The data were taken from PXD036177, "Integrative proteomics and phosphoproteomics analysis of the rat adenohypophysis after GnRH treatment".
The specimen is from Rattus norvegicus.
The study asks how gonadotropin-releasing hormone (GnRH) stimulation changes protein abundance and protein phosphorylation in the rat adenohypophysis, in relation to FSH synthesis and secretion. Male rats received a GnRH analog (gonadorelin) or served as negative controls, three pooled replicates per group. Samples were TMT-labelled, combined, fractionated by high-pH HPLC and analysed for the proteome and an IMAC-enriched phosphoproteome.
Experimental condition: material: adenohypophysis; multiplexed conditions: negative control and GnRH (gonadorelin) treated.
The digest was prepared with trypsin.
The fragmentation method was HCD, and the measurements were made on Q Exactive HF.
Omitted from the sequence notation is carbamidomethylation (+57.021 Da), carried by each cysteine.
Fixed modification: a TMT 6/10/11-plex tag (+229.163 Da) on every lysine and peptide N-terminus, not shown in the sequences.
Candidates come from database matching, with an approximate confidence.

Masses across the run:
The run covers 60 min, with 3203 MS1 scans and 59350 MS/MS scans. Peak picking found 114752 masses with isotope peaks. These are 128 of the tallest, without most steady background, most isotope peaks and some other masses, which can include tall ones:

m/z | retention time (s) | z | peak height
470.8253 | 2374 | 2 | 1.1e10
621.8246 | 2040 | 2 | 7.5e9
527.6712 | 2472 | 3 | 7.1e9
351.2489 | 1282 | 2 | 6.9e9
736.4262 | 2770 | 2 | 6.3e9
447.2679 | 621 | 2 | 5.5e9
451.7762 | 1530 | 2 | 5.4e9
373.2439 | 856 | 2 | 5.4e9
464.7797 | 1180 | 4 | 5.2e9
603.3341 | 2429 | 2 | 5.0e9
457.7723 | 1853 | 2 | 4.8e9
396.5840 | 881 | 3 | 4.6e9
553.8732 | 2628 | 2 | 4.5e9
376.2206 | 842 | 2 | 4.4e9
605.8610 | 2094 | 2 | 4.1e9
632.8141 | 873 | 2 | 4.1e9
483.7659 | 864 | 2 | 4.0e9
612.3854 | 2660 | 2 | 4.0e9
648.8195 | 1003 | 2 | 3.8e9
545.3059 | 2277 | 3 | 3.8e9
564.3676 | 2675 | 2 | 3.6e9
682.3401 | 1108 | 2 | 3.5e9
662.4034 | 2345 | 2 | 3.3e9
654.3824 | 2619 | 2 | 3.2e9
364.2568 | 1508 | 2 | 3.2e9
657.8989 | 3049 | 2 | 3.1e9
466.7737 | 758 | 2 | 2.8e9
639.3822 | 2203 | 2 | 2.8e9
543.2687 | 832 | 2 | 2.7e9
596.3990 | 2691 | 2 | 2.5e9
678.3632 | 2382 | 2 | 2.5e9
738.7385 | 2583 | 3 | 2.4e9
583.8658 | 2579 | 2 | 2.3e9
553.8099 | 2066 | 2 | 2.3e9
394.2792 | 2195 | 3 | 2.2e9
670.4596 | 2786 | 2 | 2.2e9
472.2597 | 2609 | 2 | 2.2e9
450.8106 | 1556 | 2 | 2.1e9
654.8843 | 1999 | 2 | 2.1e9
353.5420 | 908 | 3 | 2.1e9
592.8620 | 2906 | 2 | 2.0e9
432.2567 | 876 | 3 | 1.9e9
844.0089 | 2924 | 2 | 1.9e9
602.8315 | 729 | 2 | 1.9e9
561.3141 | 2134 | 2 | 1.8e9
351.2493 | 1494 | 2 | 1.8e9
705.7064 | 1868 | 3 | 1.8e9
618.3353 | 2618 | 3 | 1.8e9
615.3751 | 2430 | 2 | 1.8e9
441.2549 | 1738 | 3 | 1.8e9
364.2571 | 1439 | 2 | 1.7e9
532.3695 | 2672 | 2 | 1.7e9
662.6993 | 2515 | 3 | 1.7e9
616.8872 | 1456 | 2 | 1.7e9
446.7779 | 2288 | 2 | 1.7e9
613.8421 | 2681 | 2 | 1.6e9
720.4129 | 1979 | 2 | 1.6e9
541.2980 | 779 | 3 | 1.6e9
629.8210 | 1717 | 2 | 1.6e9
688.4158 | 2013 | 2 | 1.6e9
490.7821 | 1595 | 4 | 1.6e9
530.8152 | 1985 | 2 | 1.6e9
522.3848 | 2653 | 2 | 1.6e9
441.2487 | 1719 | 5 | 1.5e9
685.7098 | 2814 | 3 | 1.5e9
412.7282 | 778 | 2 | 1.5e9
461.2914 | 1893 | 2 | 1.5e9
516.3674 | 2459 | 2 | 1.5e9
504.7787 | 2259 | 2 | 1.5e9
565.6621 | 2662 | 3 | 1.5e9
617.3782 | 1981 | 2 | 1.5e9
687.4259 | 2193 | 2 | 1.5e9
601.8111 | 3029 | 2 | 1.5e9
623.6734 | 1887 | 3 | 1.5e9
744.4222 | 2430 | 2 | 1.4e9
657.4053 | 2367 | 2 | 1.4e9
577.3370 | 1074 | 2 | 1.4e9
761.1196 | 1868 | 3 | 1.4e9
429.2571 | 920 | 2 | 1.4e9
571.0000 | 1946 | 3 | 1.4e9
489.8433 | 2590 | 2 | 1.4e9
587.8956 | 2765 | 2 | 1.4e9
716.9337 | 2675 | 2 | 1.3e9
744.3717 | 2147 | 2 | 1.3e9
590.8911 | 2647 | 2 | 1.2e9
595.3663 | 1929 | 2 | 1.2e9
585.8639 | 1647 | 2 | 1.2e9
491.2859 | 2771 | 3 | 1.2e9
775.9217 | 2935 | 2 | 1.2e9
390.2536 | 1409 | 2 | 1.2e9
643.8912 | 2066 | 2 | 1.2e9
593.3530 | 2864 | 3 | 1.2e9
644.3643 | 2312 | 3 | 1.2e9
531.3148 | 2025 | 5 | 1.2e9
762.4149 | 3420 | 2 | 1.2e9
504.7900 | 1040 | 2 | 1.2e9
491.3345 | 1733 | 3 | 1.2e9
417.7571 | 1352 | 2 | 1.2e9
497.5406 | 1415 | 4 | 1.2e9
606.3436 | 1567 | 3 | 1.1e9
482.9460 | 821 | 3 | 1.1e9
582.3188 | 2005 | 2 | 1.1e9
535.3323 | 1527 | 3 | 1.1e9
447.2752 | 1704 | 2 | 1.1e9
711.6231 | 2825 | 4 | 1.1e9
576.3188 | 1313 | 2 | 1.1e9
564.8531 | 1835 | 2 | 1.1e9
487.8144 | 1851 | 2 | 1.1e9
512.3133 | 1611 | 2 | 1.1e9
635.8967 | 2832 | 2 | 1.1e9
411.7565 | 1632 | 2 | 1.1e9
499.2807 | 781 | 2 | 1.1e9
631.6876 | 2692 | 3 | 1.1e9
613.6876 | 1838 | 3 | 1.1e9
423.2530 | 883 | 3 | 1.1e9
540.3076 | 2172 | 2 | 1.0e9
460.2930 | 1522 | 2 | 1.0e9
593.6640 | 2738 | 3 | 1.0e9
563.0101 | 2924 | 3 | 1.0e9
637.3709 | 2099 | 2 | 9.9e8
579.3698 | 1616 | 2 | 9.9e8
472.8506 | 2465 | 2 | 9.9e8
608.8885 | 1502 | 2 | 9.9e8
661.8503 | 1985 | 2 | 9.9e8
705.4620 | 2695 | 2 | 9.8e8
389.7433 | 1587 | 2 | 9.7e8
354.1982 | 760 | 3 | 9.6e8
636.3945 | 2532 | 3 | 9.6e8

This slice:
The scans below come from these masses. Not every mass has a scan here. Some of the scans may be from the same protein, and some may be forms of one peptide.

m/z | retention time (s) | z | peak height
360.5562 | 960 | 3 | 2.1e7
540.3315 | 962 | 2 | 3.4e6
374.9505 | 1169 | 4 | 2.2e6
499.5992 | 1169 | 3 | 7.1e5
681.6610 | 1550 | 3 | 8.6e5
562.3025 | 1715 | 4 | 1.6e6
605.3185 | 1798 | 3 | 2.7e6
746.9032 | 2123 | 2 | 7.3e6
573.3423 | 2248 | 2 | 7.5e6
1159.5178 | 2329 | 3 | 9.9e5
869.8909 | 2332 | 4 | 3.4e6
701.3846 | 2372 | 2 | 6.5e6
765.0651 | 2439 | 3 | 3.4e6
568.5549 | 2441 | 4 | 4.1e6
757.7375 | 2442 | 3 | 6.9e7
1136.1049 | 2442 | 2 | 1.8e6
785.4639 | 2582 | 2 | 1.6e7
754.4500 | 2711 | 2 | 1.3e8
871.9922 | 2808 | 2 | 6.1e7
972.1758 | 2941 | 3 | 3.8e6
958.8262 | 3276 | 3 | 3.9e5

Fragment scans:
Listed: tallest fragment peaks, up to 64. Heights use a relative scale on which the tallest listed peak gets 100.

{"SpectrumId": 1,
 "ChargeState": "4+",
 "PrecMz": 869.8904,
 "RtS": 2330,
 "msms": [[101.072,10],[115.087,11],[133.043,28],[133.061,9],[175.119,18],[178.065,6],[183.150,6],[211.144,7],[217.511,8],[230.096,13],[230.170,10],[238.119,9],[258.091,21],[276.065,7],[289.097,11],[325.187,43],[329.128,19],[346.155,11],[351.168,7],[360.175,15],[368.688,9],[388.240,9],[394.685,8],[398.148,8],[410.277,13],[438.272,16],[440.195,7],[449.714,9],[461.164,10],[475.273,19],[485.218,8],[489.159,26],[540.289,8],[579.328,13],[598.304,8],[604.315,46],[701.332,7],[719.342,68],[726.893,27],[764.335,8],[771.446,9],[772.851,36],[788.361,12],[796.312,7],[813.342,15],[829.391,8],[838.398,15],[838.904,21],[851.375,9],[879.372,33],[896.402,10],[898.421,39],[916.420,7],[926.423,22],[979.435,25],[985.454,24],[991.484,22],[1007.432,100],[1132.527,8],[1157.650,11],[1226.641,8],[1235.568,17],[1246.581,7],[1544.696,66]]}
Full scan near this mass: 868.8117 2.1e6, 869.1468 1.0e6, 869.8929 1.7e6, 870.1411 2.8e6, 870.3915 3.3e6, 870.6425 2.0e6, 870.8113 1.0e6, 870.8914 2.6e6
Proposed peptides:
1. GTSEDCQPCACPLNIPSNNFSPTCHLDR 99%
Source protein: Laminin subunit alpha 2 (Lama2, A0A0G2JWX2)
Ions assigned: 101.072 is imm(Q), 133.043 is imm(C(cam)), 175.119 is y1, 183.150 is internal PL-CO, 211.144 is internal PL, 230.096 is internal PC-CO, 230.170 is intact tag, 258.091 is internal PC, 276.065 is internal DC, 289.097 is internal CQ, 325.187 is internal PLN, 329.128 is internal PCA, 388.240 is b2, 438.272 is internal PLNI, 449.714 is y7++, 475.273 is b3, 485.218 is internal CPLN, 489.159 is internal PCAC, 540.289 is y4, 604.315 is b4, 701.332 is b5-H2O, 719.342 is b5, 764.335 is y13-NH3++, 772.851 is y13++, 829.391 is y14++, 851.375 is a6, 879.372 is b6, 898.421 is y7, 979.435 is a7, 985.454 is y8, 991.484 is y17++, 1007.432 is b7, 1132.527 is y9, 1235.568 is y21++, 1544.696 is y13

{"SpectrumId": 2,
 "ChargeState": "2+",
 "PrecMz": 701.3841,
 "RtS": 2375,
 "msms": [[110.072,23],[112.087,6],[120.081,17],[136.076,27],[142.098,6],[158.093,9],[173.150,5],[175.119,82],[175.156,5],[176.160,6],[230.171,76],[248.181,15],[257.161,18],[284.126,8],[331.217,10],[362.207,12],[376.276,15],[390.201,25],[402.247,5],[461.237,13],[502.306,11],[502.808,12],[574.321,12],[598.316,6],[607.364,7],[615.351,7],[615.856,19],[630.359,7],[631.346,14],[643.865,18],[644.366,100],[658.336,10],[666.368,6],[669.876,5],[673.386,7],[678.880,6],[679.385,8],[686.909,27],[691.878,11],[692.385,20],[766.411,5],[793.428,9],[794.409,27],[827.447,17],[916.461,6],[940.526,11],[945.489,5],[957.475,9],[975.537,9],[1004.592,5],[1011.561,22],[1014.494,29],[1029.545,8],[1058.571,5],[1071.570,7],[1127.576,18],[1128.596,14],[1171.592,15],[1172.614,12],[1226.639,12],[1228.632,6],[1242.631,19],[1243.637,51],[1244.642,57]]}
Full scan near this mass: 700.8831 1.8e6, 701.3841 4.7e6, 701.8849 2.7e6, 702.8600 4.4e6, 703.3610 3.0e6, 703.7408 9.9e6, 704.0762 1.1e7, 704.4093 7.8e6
Proposed peptides:
1. CALGYYGIVR selected as M+1 99%
Source protein: Laminin subunit alpha 2 (Lama2, A0A0G2JWX2)
Ions assigned: 112.087 is imm(R-NH3), 136.076 is imm(Y), 158.093 is y1-NH3, 175.119 is y1, 230.171 is intact tag, 257.161 is y2-NH3, 362.207 is a1, 390.201 is b1, 461.237 is b2, 574.321 is b3, 607.364 is y5, 631.346 is b4, 691.878 is parent-H2O++, 692.385 is parent-H2O++ 13C, 766.411 is a5, 794.409 is b5, 827.447 is y7, 940.526 is y8, 957.475 is b6, 1011.561 is y9, 1014.494 is b7, 1127.576 is b8, 1226.639 is b9

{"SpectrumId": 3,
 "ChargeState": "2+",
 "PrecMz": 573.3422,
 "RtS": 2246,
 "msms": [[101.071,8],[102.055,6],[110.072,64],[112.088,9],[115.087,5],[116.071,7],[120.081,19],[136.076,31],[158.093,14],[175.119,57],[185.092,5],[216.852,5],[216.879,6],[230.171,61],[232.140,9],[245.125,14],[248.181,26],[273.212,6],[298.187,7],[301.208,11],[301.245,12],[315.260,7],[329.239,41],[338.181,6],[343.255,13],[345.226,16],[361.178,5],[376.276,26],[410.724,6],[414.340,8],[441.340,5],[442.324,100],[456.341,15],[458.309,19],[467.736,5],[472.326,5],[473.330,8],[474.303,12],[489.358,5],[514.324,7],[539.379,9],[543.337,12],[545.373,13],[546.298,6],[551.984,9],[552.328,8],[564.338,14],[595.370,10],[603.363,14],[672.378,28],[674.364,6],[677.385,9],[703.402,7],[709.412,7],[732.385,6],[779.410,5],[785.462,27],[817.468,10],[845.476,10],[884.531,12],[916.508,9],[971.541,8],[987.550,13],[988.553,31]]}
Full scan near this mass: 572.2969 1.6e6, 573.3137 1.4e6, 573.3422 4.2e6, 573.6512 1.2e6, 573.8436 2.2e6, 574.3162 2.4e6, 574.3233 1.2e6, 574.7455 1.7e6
Proposed peptides:
1. ALEELVSR 99%
Source protein: TBC domain-containing protein (Tbc1d22b, A6JJV3)
Ions assigned: 102.055 is imm(E), 112.088 is imm(R-NH3), 158.093 is y1-NH3, 175.119 is y1, 230.171 is intact tag, 245.125 is y2-NH3, 273.212 is a1, 301.208 is b1, 474.303 is y4, 543.337 is b3, 564.338 is parent-H2O++, 672.378 is b4, 732.385 is y6, 785.462 is b5, 845.476 is y7, 884.531 is b6

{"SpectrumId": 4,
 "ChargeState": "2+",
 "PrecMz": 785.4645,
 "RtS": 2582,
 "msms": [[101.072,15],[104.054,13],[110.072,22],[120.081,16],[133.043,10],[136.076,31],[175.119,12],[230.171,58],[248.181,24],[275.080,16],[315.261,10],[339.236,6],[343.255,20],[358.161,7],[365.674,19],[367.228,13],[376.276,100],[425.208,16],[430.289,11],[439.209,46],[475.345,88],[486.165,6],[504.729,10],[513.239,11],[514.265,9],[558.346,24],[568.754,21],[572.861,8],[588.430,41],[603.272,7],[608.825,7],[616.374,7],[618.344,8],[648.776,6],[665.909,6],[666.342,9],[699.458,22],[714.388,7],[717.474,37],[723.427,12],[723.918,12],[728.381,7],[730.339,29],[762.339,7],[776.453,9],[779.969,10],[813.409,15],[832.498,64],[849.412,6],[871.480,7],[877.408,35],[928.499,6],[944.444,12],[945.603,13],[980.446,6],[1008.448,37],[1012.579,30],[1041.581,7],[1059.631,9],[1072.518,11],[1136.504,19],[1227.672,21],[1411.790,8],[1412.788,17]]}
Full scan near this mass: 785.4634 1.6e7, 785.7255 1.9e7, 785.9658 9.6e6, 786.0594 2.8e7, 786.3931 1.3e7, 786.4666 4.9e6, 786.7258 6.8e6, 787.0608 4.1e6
Proposed peptides:
1. LSQPSEGLLLAGR 80%
Source protein: AP2-associated protein kinase 1 (Aak1, A0A8I6A6D5), if the peptide is right
Ions assigned: 101.072 is imm(Q), 175.119 is y1, 230.171 is intact tag, 315.261 is a1, 343.255 is b1, 430.289 is b2, 558.346 is b3, 699.458 is y7, 776.453 is parent-H2O++, 871.480 is b6, 928.499 is b7, 1012.579 is y10, 1041.581 is b8, 1227.672 is y12

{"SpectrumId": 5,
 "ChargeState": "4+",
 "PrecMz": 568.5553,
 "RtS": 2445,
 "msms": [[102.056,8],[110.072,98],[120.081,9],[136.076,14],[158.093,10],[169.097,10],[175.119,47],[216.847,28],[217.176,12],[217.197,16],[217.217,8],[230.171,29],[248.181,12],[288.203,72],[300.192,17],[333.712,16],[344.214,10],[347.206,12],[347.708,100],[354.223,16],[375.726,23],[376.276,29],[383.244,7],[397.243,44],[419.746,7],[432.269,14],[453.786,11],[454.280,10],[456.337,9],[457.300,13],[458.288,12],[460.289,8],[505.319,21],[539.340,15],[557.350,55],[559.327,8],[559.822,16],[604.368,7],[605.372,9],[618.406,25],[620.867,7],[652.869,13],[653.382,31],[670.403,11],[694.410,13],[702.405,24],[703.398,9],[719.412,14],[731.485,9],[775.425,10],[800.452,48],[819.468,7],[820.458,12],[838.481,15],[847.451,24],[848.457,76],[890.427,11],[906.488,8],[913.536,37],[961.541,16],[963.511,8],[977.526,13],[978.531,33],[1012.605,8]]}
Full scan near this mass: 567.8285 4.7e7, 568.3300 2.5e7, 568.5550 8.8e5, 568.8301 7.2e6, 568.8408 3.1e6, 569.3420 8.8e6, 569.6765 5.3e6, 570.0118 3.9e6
Proposed peptides:
1. HAVVNLINYQDDAELATR 90%
Source protein: Catenin beta-1 (Ctnnb1, Q9WU82)
Ions assigned: 102.056 is imm(E), 110.072 is imm(H), 136.076 is imm(Y), 158.093 is y1-NH3, 175.119 is y1, 230.171 is intact tag, 347.206 is y3, 375.726 is b5++, 432.269 is b6++, 460.289 is y4, 890.427 is y8

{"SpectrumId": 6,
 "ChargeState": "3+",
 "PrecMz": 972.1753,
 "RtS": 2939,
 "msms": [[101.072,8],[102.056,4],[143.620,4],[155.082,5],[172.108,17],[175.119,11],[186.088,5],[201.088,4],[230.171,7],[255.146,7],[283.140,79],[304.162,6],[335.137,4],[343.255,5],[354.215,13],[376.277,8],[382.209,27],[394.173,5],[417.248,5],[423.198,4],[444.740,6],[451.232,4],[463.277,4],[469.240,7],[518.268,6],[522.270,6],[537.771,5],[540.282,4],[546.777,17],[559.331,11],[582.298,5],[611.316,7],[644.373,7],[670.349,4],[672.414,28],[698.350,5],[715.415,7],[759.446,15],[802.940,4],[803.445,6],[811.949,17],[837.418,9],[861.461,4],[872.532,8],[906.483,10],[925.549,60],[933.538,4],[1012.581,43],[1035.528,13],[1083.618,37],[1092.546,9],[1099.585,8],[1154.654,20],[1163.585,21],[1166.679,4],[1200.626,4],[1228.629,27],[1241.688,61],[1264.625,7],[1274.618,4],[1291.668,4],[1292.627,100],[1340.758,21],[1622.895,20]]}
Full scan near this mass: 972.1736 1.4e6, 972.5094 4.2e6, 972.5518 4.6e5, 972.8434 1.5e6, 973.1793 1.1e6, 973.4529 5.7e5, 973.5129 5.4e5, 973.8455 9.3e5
Proposed peptides:
1. ISEISM[Oxidation]EGAEPGQVSAASPLANLIER 99%
Source protein: Laminin subunit alpha 2 (Lama2, A0A0G2JWX2)
Ions assigned: 101.072 is imm(Q), 102.056 is imm(E), 155.082 is internal PG, 175.119 is y1, 186.088 is internal GQ, 201.088 is internal AE, 230.171 is intact tag, 283.140 is internal PGQ, 304.162 is y2, 343.255 is b1, 382.209 is internal PGQV, 417.248 is y3, 463.277 is y8++, 469.240 is internal PGQVS, 540.282 is internal PGQVSA, 559.331 is b3, 644.373 is y5, 672.414 is b4, 715.415 is y6, 759.446 is b5, 802.940 is y16-H2O++, 803.445 is y16-H2O++ 13C, 811.949 is y16++, 906.483 is b6, 925.549 is y8, 1012.581 is y9, 1035.528 is b7, 1083.618 is y10, 1092.546 is b8, 1099.585 is b9-CH4SO, 1154.654 is y11, 1163.585 is b9, 1228.629 is b10-CH4SO, 1241.688 is y12, 1264.625 is a10, 1274.618 is b10-H2O, 1292.627 is b10, 1340.758 is y13, 1622.895 is y16

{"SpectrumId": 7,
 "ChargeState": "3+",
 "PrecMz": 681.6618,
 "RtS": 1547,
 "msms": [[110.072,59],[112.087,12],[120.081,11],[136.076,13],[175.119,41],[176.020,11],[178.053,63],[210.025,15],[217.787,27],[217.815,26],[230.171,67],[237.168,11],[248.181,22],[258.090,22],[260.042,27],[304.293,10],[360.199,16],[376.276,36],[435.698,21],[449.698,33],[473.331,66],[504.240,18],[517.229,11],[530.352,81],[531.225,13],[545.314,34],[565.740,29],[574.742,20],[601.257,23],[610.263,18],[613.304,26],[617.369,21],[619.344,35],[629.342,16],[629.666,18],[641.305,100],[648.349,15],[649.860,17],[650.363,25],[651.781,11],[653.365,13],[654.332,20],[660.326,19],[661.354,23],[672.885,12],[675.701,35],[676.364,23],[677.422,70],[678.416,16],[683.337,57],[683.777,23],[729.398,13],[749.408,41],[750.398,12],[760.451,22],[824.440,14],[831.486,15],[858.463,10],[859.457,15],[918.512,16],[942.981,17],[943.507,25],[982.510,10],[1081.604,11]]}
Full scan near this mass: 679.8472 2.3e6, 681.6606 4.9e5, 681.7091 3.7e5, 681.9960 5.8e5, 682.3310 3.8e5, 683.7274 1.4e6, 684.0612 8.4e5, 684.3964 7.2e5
Proposed peptides:
1. CNHPCYSAM[Oxidation]FGPK 99%
Source protein: Cysteine-rich protein 1 (Crip1, P63255)
Ions assigned: 110.072 is imm(H), 120.081 is imm(F), 136.076 is imm(Y), 230.171 is intact tag, 237.168 is y2++, 258.090 is internal PC, 376.276 is y1, 449.698 is b5++, 473.331 is y2, 504.240 is b2, 530.352 is y3, 531.225 is b6++, 565.740 is b7-H2O++, 574.742 is b7++, 601.257 is b8-H2O++, 610.263 is b8++, 613.304 is a3, 641.305 is b3, 660.326 is parent-CH4SO+++, 677.422 is y4, 683.777 is b9++, 760.451 is y5-CH4SO, 824.440 is y5, 982.510 is y7

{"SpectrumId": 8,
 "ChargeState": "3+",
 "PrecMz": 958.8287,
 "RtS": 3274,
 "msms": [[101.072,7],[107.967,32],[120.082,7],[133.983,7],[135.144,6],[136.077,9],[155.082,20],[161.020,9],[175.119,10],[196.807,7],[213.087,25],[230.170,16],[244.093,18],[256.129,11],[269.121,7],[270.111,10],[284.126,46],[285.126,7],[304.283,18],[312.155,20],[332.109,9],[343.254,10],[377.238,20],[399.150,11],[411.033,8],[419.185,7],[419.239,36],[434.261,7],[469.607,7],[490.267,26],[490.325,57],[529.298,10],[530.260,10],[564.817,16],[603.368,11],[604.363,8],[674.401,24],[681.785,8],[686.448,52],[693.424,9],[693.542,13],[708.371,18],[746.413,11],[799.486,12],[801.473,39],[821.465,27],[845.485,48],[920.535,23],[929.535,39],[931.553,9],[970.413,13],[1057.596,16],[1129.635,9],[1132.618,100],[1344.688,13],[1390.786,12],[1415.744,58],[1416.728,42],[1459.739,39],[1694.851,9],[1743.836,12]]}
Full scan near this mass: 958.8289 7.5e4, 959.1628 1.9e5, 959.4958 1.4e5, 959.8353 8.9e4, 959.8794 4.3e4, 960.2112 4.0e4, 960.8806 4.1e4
Proposed peptides:
1. FLPVN[Deamidated]QQASEDPGEPDVFAIAPFR 99%
Source protein: AP2-associated protein kinase 1 (Aak1, A0A8I6A6D5)
Ions assigned: 101.072 is imm(Q), 120.082 is imm(F), 155.082 is internal PG, 175.119 is y1, 213.087 is internal DP, 230.170 is intact tag, 244.093 is internal N[Deamidated]Q, 270.111 is internal DPG, 284.126 is internal PGE, 312.155 is internal PVN[Deamidated], 332.109 is internal SED, 377.238 is b1, 399.150 is internal EDPG, 419.239 is y3, 490.325 is b2, 530.260 is internal PDVFA, 603.368 is y5, 674.401 is y6, 686.448 is b4, 708.371 is y13++, 801.473 is b5, 821.465 is y7, 920.535 is y8, 929.535 is b6, 1057.596 is b7, 1132.618 is y10, 1344.688 is b10, 1415.744 is y13, 1459.739 is b11

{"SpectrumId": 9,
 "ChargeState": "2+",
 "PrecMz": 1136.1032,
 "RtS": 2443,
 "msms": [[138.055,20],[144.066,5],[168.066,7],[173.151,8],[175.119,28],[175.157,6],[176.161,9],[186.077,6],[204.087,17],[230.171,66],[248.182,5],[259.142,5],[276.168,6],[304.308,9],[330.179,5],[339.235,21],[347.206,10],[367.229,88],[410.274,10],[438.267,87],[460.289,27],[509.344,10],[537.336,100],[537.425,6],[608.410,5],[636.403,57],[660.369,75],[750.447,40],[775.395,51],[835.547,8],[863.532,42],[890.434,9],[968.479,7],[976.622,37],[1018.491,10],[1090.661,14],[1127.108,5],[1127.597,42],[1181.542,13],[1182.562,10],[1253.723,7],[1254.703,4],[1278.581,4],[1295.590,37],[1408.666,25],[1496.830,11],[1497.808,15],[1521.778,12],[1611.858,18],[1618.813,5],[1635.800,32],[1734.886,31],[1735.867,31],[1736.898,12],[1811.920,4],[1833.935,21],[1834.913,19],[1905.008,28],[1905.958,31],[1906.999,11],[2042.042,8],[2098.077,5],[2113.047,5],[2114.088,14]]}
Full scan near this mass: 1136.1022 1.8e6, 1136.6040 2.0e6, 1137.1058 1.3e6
The same neutral mass as scan 5, at another charge and at about the same time. The peaks in common include scan 5's y1, y3, y4 and y8.
Proposed peptides:
1. HAVVNLINYQDDAELATR 99%
Source protein: Catenin beta-1 (Ctnnb1, Q9WU82)
Ions assigned: 175.119 is y1, 230.171 is intact tag, 259.142 is y2-NH3, 276.168 is y2, 330.179 is y3-NH3, 339.235 is a1, 347.206 is y3, 367.229 is b1, 410.274 is a2, 438.267 is b2, 460.289 is y4, 509.344 is a3, 537.336 is b3, 608.410 is a4, 636.403 is b4, 660.369 is y6, 750.447 is b5, 775.395 is y7, 863.532 is b6, 890.434 is y8, 976.622 is b7, 1018.491 is y9, 1090.661 is b8, 1127.108 is parent-H2O++, 1127.597 is parent-NH3++, 1181.542 is y10, 1253.723 is b9, 1278.581 is y11-NH3, 1295.590 is y11, 1408.666 is y12, 1496.830 is b11, 1521.778 is y13, 1611.858 is b12, 1635.800 is y14, 1734.886 is y15, 1811.920 is b14, 1833.935 is y16, 1906.999 is b15-H2O

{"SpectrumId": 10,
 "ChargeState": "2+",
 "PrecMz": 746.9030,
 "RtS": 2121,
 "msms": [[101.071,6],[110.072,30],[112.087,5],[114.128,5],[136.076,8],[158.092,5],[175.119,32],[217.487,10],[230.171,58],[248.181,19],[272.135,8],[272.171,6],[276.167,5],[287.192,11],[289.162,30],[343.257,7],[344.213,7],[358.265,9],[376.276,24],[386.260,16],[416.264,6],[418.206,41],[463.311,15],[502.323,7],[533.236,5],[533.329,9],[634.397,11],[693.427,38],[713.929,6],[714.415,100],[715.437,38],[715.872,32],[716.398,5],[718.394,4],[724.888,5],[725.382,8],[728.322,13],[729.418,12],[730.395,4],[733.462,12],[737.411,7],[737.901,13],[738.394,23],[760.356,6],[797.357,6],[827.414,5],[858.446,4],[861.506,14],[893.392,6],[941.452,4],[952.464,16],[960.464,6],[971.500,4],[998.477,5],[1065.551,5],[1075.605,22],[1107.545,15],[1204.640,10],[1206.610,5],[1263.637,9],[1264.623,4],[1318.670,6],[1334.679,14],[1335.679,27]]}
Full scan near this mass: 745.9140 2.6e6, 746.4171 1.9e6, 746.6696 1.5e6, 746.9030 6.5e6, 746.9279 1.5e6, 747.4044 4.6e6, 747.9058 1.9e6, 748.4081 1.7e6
Proposed peptides:
1. GVFTVQVDENR 99%
Source protein: Laminin subunit alpha 2 (Lama2, A0A0G2JWX2)
Ions assigned: 101.071 is imm(Q), 112.087 is imm(R-NH3), 158.092 is y1-NH3, 175.119 is y1, 230.171 is intact tag, 272.135 is y2-NH3, 287.192 is b1, 289.162 is y2, 358.265 is a2, 386.260 is b2, 418.206 is y3, 533.236 is y4, 533.329 is b3, 715.437 is b5-H2O, 737.901 is parent-H2O++, 738.394 is parent-NH3++, 760.356 is y6, 861.506 is b6, 960.464 is y8, 1075.605 is b8, 1107.545 is y9, 1204.640 is b9, 1206.610 is y10, 1318.670 is b10
Further peaks fit a co-eluting peptide: NPDGDVNGPWCYTM[Oxidation]NPR, 3+, precursor 746.67. Ions: 272.171 is y2, 797.357 is y6, 827.414 is b6, 941.452 is b7, 998.477 is b8

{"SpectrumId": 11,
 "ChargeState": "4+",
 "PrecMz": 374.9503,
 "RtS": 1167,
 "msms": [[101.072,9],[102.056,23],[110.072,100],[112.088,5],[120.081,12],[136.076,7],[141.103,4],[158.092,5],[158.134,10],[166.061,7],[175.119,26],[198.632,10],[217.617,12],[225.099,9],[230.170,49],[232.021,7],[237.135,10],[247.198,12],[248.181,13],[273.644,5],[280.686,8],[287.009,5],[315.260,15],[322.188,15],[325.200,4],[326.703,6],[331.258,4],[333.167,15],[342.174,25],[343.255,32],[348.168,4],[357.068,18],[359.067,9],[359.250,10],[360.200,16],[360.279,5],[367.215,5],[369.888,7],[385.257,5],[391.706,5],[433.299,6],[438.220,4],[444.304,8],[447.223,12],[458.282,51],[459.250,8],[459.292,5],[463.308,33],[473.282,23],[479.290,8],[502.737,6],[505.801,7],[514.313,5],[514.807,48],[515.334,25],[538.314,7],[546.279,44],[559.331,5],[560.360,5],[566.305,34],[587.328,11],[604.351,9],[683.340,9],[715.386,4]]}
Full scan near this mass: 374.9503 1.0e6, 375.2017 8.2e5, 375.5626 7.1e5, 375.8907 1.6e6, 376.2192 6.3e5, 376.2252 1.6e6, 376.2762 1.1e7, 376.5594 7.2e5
Proposed peptides:
1. IDEQVHSHFR 99%
Source protein: TBC domain-containing protein (Tbc1d22b, A6JJV3)
Ions assigned: 101.072 is imm(Q), 102.056 is imm(E), 110.072 is imm(H), 112.088 is imm(R-NH3), 120.081 is imm(F), 158.092 is y1-NH3, 175.119 is y1, 225.099 is internal HS, 230.170 is intact tag, 237.135 is internal VH, 273.644 is y4++, 315.260 is a1, 322.188 is y2, 333.167 is y5-H2O++, 342.174 is y5++, 343.255 is b1, 391.706 is y6++, 447.223 is y7-NH3++, 458.282 is b2, 459.250 is y3, 546.279 is y4, 559.331 is a3, 587.328 is b3, 683.340 is y5, 715.386 is b4

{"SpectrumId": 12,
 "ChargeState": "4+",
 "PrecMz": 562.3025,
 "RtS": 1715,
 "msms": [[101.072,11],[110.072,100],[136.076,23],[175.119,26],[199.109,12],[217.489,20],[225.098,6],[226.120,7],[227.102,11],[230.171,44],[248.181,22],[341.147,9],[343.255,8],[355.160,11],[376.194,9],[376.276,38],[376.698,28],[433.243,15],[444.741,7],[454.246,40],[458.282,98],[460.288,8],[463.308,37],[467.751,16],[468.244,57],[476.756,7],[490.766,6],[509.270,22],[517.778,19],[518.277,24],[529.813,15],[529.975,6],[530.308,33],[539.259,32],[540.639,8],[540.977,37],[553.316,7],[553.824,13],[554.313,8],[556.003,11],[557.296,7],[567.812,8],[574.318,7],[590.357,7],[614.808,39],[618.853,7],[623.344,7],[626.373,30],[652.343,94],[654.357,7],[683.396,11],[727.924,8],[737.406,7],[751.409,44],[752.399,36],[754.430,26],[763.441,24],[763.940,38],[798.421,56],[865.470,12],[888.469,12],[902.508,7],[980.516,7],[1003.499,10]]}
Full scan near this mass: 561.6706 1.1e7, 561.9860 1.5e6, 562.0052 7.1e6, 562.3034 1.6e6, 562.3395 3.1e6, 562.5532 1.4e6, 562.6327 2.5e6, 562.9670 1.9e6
Proposed peptides:
1. HGAGAEISTVNPEQYSK 99%
Source protein: Phosphatidylinositol 5-phosphate 4-kinase type-2 beta (Pip4k2b, O88377) (or a close relative)
Ions assigned: 101.072 is imm(Q), 110.072 is imm(H), 136.076 is imm(Y), 230.171 is intact tag, 341.147 is internal NPE, 355.160 is internal PEQ, 376.276 is y1, 376.698 is b6++, 433.243 is b7++, 463.308 is y2, 467.751 is b8-H2O++, 476.756 is b8++, 490.766 is y6++, 518.277 is b9-H2O++, 567.812 is b10-H2O++, 623.344 is b5, 626.373 is y3, 737.406 is y4-NH3, 752.399 is b6, 754.430 is y4, 865.470 is b7, 980.516 is y6

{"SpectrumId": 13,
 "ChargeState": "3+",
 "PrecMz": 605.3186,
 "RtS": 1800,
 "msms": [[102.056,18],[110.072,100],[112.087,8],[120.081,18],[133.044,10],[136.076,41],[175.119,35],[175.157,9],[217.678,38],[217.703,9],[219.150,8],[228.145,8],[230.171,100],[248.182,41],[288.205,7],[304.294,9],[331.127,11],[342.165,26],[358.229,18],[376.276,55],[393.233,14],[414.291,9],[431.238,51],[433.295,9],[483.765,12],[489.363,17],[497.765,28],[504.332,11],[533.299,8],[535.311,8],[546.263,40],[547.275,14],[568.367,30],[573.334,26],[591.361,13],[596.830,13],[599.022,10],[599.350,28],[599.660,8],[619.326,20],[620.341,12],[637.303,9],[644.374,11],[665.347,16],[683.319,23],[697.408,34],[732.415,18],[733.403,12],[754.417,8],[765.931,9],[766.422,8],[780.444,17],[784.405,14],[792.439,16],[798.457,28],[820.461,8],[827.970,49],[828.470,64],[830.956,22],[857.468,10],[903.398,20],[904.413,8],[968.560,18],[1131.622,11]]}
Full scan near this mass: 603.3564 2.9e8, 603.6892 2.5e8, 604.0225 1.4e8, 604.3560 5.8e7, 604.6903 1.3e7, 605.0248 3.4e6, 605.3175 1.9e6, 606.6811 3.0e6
Proposed peptides:
1. GAPIETLGYHN[Deamidated]AANR 95%
2. GAPIETLGYHNAAN[Deamidated]R 5%
Too few site-determining ions to place the modification firmly.
Source protein: Regulation of nuclear pre-mRNA domain containing 2 (Rprd2, A0A0G2JTD1)
Ions assigned, assuming the first: 102.056 is imm(E), 110.072 is imm(H), 112.087 is imm(R-NH3), 136.076 is imm(Y), 175.119 is y1, 230.171 is intact tag, 342.165 is y6++, 358.229 is b2, 431.238 is y4, 546.263 is y5, 568.367 is b4, 683.319 is y6, 697.408 is b5, 780.444 is b6-H2O, 798.457 is b6, 903.398 is y8, 968.560 is b8, 1131.622 is b9

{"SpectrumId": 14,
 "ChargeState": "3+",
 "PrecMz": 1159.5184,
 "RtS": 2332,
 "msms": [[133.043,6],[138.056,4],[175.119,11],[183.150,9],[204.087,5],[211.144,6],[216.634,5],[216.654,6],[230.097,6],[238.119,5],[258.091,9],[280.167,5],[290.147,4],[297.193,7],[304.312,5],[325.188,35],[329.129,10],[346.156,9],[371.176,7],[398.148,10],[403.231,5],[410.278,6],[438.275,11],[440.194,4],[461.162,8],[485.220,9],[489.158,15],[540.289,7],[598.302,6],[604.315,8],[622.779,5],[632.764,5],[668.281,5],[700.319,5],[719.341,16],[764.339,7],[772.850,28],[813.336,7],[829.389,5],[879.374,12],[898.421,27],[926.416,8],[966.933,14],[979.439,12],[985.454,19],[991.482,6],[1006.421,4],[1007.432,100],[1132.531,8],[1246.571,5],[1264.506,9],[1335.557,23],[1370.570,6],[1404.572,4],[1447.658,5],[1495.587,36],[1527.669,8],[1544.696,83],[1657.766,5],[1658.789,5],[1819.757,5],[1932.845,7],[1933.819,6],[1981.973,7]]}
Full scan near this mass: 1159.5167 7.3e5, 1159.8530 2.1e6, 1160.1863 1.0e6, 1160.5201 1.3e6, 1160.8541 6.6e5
The same neutral mass as scan 1, at another charge and at about the same time. Shared peaks include scan 1's y4, y7, y8, y9, y13, y13++, y14++ and y17++.
Proposed peptides:
1. GTSEDCQPCACPLNIPSNNFSPTCHLDR 99%
Source protein: Laminin subunit alpha 2 (Lama2, A0A0G2JWX2)
Ions assigned: 133.043 is imm(C(cam)), 175.119 is y1, 183.150 is internal PL-CO, 211.144 is internal PL, 230.097 is internal PC-CO, 258.091 is internal PC, 290.147 is y2, 325.188 is internal PLN, 329.129 is internal PCA, 371.176 is internal CPL, 403.231 is y3, 438.275 is internal PLNI, 485.220 is internal CPLN, 489.158 is internal PCAC, 540.289 is y4, 604.315 is b4, 700.319 is y5, 719.341 is b5, 764.339 is y13-NH3++, 772.850 is y13++, 829.389 is y14++, 879.374 is b6, 898.421 is y7, 979.439 is a7, 985.454 is y8, 991.482 is y17++, 1007.432 is b7, 1132.531 is y9, 1246.571 is y10, 1264.506 is b9, 1335.557 is b10, 1447.658 is y12, 1495.587 is b11, 1527.669 is y13-NH3, 1544.696 is y13, 1657.766 is y14, 1819.757 is b14, 1932.845 is b15, 1981.973 is y17

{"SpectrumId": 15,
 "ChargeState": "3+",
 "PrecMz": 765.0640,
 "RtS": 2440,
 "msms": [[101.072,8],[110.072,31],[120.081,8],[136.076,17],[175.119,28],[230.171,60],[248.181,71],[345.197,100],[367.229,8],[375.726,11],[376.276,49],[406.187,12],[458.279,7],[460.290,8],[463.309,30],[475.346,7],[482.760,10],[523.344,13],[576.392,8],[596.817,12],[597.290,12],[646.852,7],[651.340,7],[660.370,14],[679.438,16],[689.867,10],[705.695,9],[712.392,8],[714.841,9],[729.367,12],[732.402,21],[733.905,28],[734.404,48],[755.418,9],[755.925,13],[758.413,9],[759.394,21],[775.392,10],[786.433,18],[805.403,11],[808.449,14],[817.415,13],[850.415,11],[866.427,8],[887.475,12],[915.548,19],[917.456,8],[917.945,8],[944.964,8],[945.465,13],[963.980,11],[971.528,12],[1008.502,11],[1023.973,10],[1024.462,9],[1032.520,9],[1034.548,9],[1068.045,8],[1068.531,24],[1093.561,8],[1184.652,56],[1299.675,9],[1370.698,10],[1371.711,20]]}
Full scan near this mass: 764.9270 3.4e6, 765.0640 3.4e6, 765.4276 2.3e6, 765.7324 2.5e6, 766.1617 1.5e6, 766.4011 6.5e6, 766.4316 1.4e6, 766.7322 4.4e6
Proposed peptides:
1. HAVVNLINYQDDAELATR with a sodium ion in place of a proton (+21.982 Da); the site is not settled 35%
Source protein: Catenin beta-1 (Ctnnb1, Q9WU82), if the peptide is right
Ions assigned: 101.072 is imm(Q), 110.072 is imm(H), 136.076 is imm(Y), 175.119 is y1, 230.171 is intact tag, 367.229 is b1, 375.726 is b5++, 460.290 is y4, 660.370 is y6, 759.394 is parent-NH3+++, 775.392 is y7, 817.415 is b12++, 917.456 is b14++, 963.980 is y17++

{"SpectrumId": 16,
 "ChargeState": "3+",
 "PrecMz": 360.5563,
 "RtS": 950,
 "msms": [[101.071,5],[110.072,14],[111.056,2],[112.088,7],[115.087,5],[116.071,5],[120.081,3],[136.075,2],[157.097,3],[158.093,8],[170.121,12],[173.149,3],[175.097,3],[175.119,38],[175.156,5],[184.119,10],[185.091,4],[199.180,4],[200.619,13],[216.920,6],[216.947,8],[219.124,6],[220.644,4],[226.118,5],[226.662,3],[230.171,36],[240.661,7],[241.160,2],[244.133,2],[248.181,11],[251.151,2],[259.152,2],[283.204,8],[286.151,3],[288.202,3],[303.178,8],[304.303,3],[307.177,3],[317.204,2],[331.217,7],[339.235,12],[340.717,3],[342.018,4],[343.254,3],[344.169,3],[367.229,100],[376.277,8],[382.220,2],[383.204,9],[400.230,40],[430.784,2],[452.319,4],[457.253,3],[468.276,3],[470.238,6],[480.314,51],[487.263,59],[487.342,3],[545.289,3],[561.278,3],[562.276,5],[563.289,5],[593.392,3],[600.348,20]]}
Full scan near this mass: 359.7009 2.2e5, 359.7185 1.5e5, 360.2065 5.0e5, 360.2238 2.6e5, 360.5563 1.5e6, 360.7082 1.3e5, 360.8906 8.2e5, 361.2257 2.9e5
Proposed peptides:
1. HLLSPQR 99%
Source protein: Laminin subunit alpha 2 (Lama2, A0A0G2JWX2)
Ions assigned: 101.071 is imm(Q), 110.072 is imm(H), 112.088 is imm(R-NH3), 157.097 is internal SP-CO, 158.093 is y1-NH3, 175.119 is y1, 184.119 is b1++, 185.091 is internal SP, 200.619 is y3++, 226.118 is internal PQ, 230.171 is intact tag, 240.661 is b2++, 241.160 is b2++ 13C, 244.133 is y4++, 286.151 is y2-NH3, 303.178 is y2, 339.235 is a1, 340.717 is b4++, 367.229 is b1, 382.220 is y3-H2O, 383.204 is y3-NH3, 400.230 is y3, 452.319 is a2, 470.238 is y4-NH3, 480.314 is b2, 487.263 is y4, 593.392 is b3, 600.348 is y5

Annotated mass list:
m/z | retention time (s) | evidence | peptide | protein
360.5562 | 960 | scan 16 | HLLSPQR | Lama2
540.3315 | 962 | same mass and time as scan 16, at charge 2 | HLLSPQR | Lama2
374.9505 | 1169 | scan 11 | IDEQVHSHFR | Tbc1d22b
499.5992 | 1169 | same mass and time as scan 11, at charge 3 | IDEQVHSHFR | Tbc1d22b
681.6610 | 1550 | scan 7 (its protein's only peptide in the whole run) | CNHPCYSAM[Oxidation]FGPK | Crip1 (rests on one peptide)
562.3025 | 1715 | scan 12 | HGAGAEISTVNPEQYSK | Pip4k2b (or a close relative)
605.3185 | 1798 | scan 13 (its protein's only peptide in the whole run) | GAPIETLGYHN[Deamidated]AANR (site uncertain) | Rprd2 (rests on one peptide)
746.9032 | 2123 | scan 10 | GVFTVQVDENR | Lama2
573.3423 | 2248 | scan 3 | ALEELVSR | Tbc1d22b
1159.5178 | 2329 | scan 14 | GTSEDCQPCACPLNIPSNNFSPTCHLDR | Lama2
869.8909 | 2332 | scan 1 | GTSEDCQPCACPLNIPSNNFSPTCHLDR | Lama2
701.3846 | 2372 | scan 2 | CALGYYGIVR selected as M+1 | Lama2
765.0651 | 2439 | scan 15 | HAVVNLINYQDDAELATR, carrying a sodium ion in place of a proton (+21.982 Da) at an undetermined site (only a guess) | Ctnnb1, if the peptide is right
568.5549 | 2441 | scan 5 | HAVVNLINYQDDAELATR | Ctnnb1
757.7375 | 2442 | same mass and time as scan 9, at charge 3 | HAVVNLINYQDDAELATR | Ctnnb1
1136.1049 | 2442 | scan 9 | HAVVNLINYQDDAELATR | Ctnnb1
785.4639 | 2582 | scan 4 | LSQPSEGLLLAGR (uncertain) | Aak1, if the peptide is right
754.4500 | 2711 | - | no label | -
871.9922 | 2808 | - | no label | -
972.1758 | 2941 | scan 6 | ISEISM[Oxidation]EGAEPGQVSAASPLANLIER | Lama2
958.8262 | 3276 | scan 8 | FLPVN[Deamidated]QQASEDPGEPDVFAIAPFR | Aak1

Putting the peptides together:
- Scans 1, 2, 6, 10, 14 and 16: 5 peptides of Laminin subunit alpha 2 (Lama2, A0A0G2JWX2). These scans cover residues 816-843, 1371-1396, 1468-1477, 1638-1644 and 2650-2660 of its 3139 residues.
- Scans 3 and 11: 2 peptides of TBC domain-containing protein (Tbc1d22b, A6JJV3). These scans cover residues 379-396 of its 505 residues.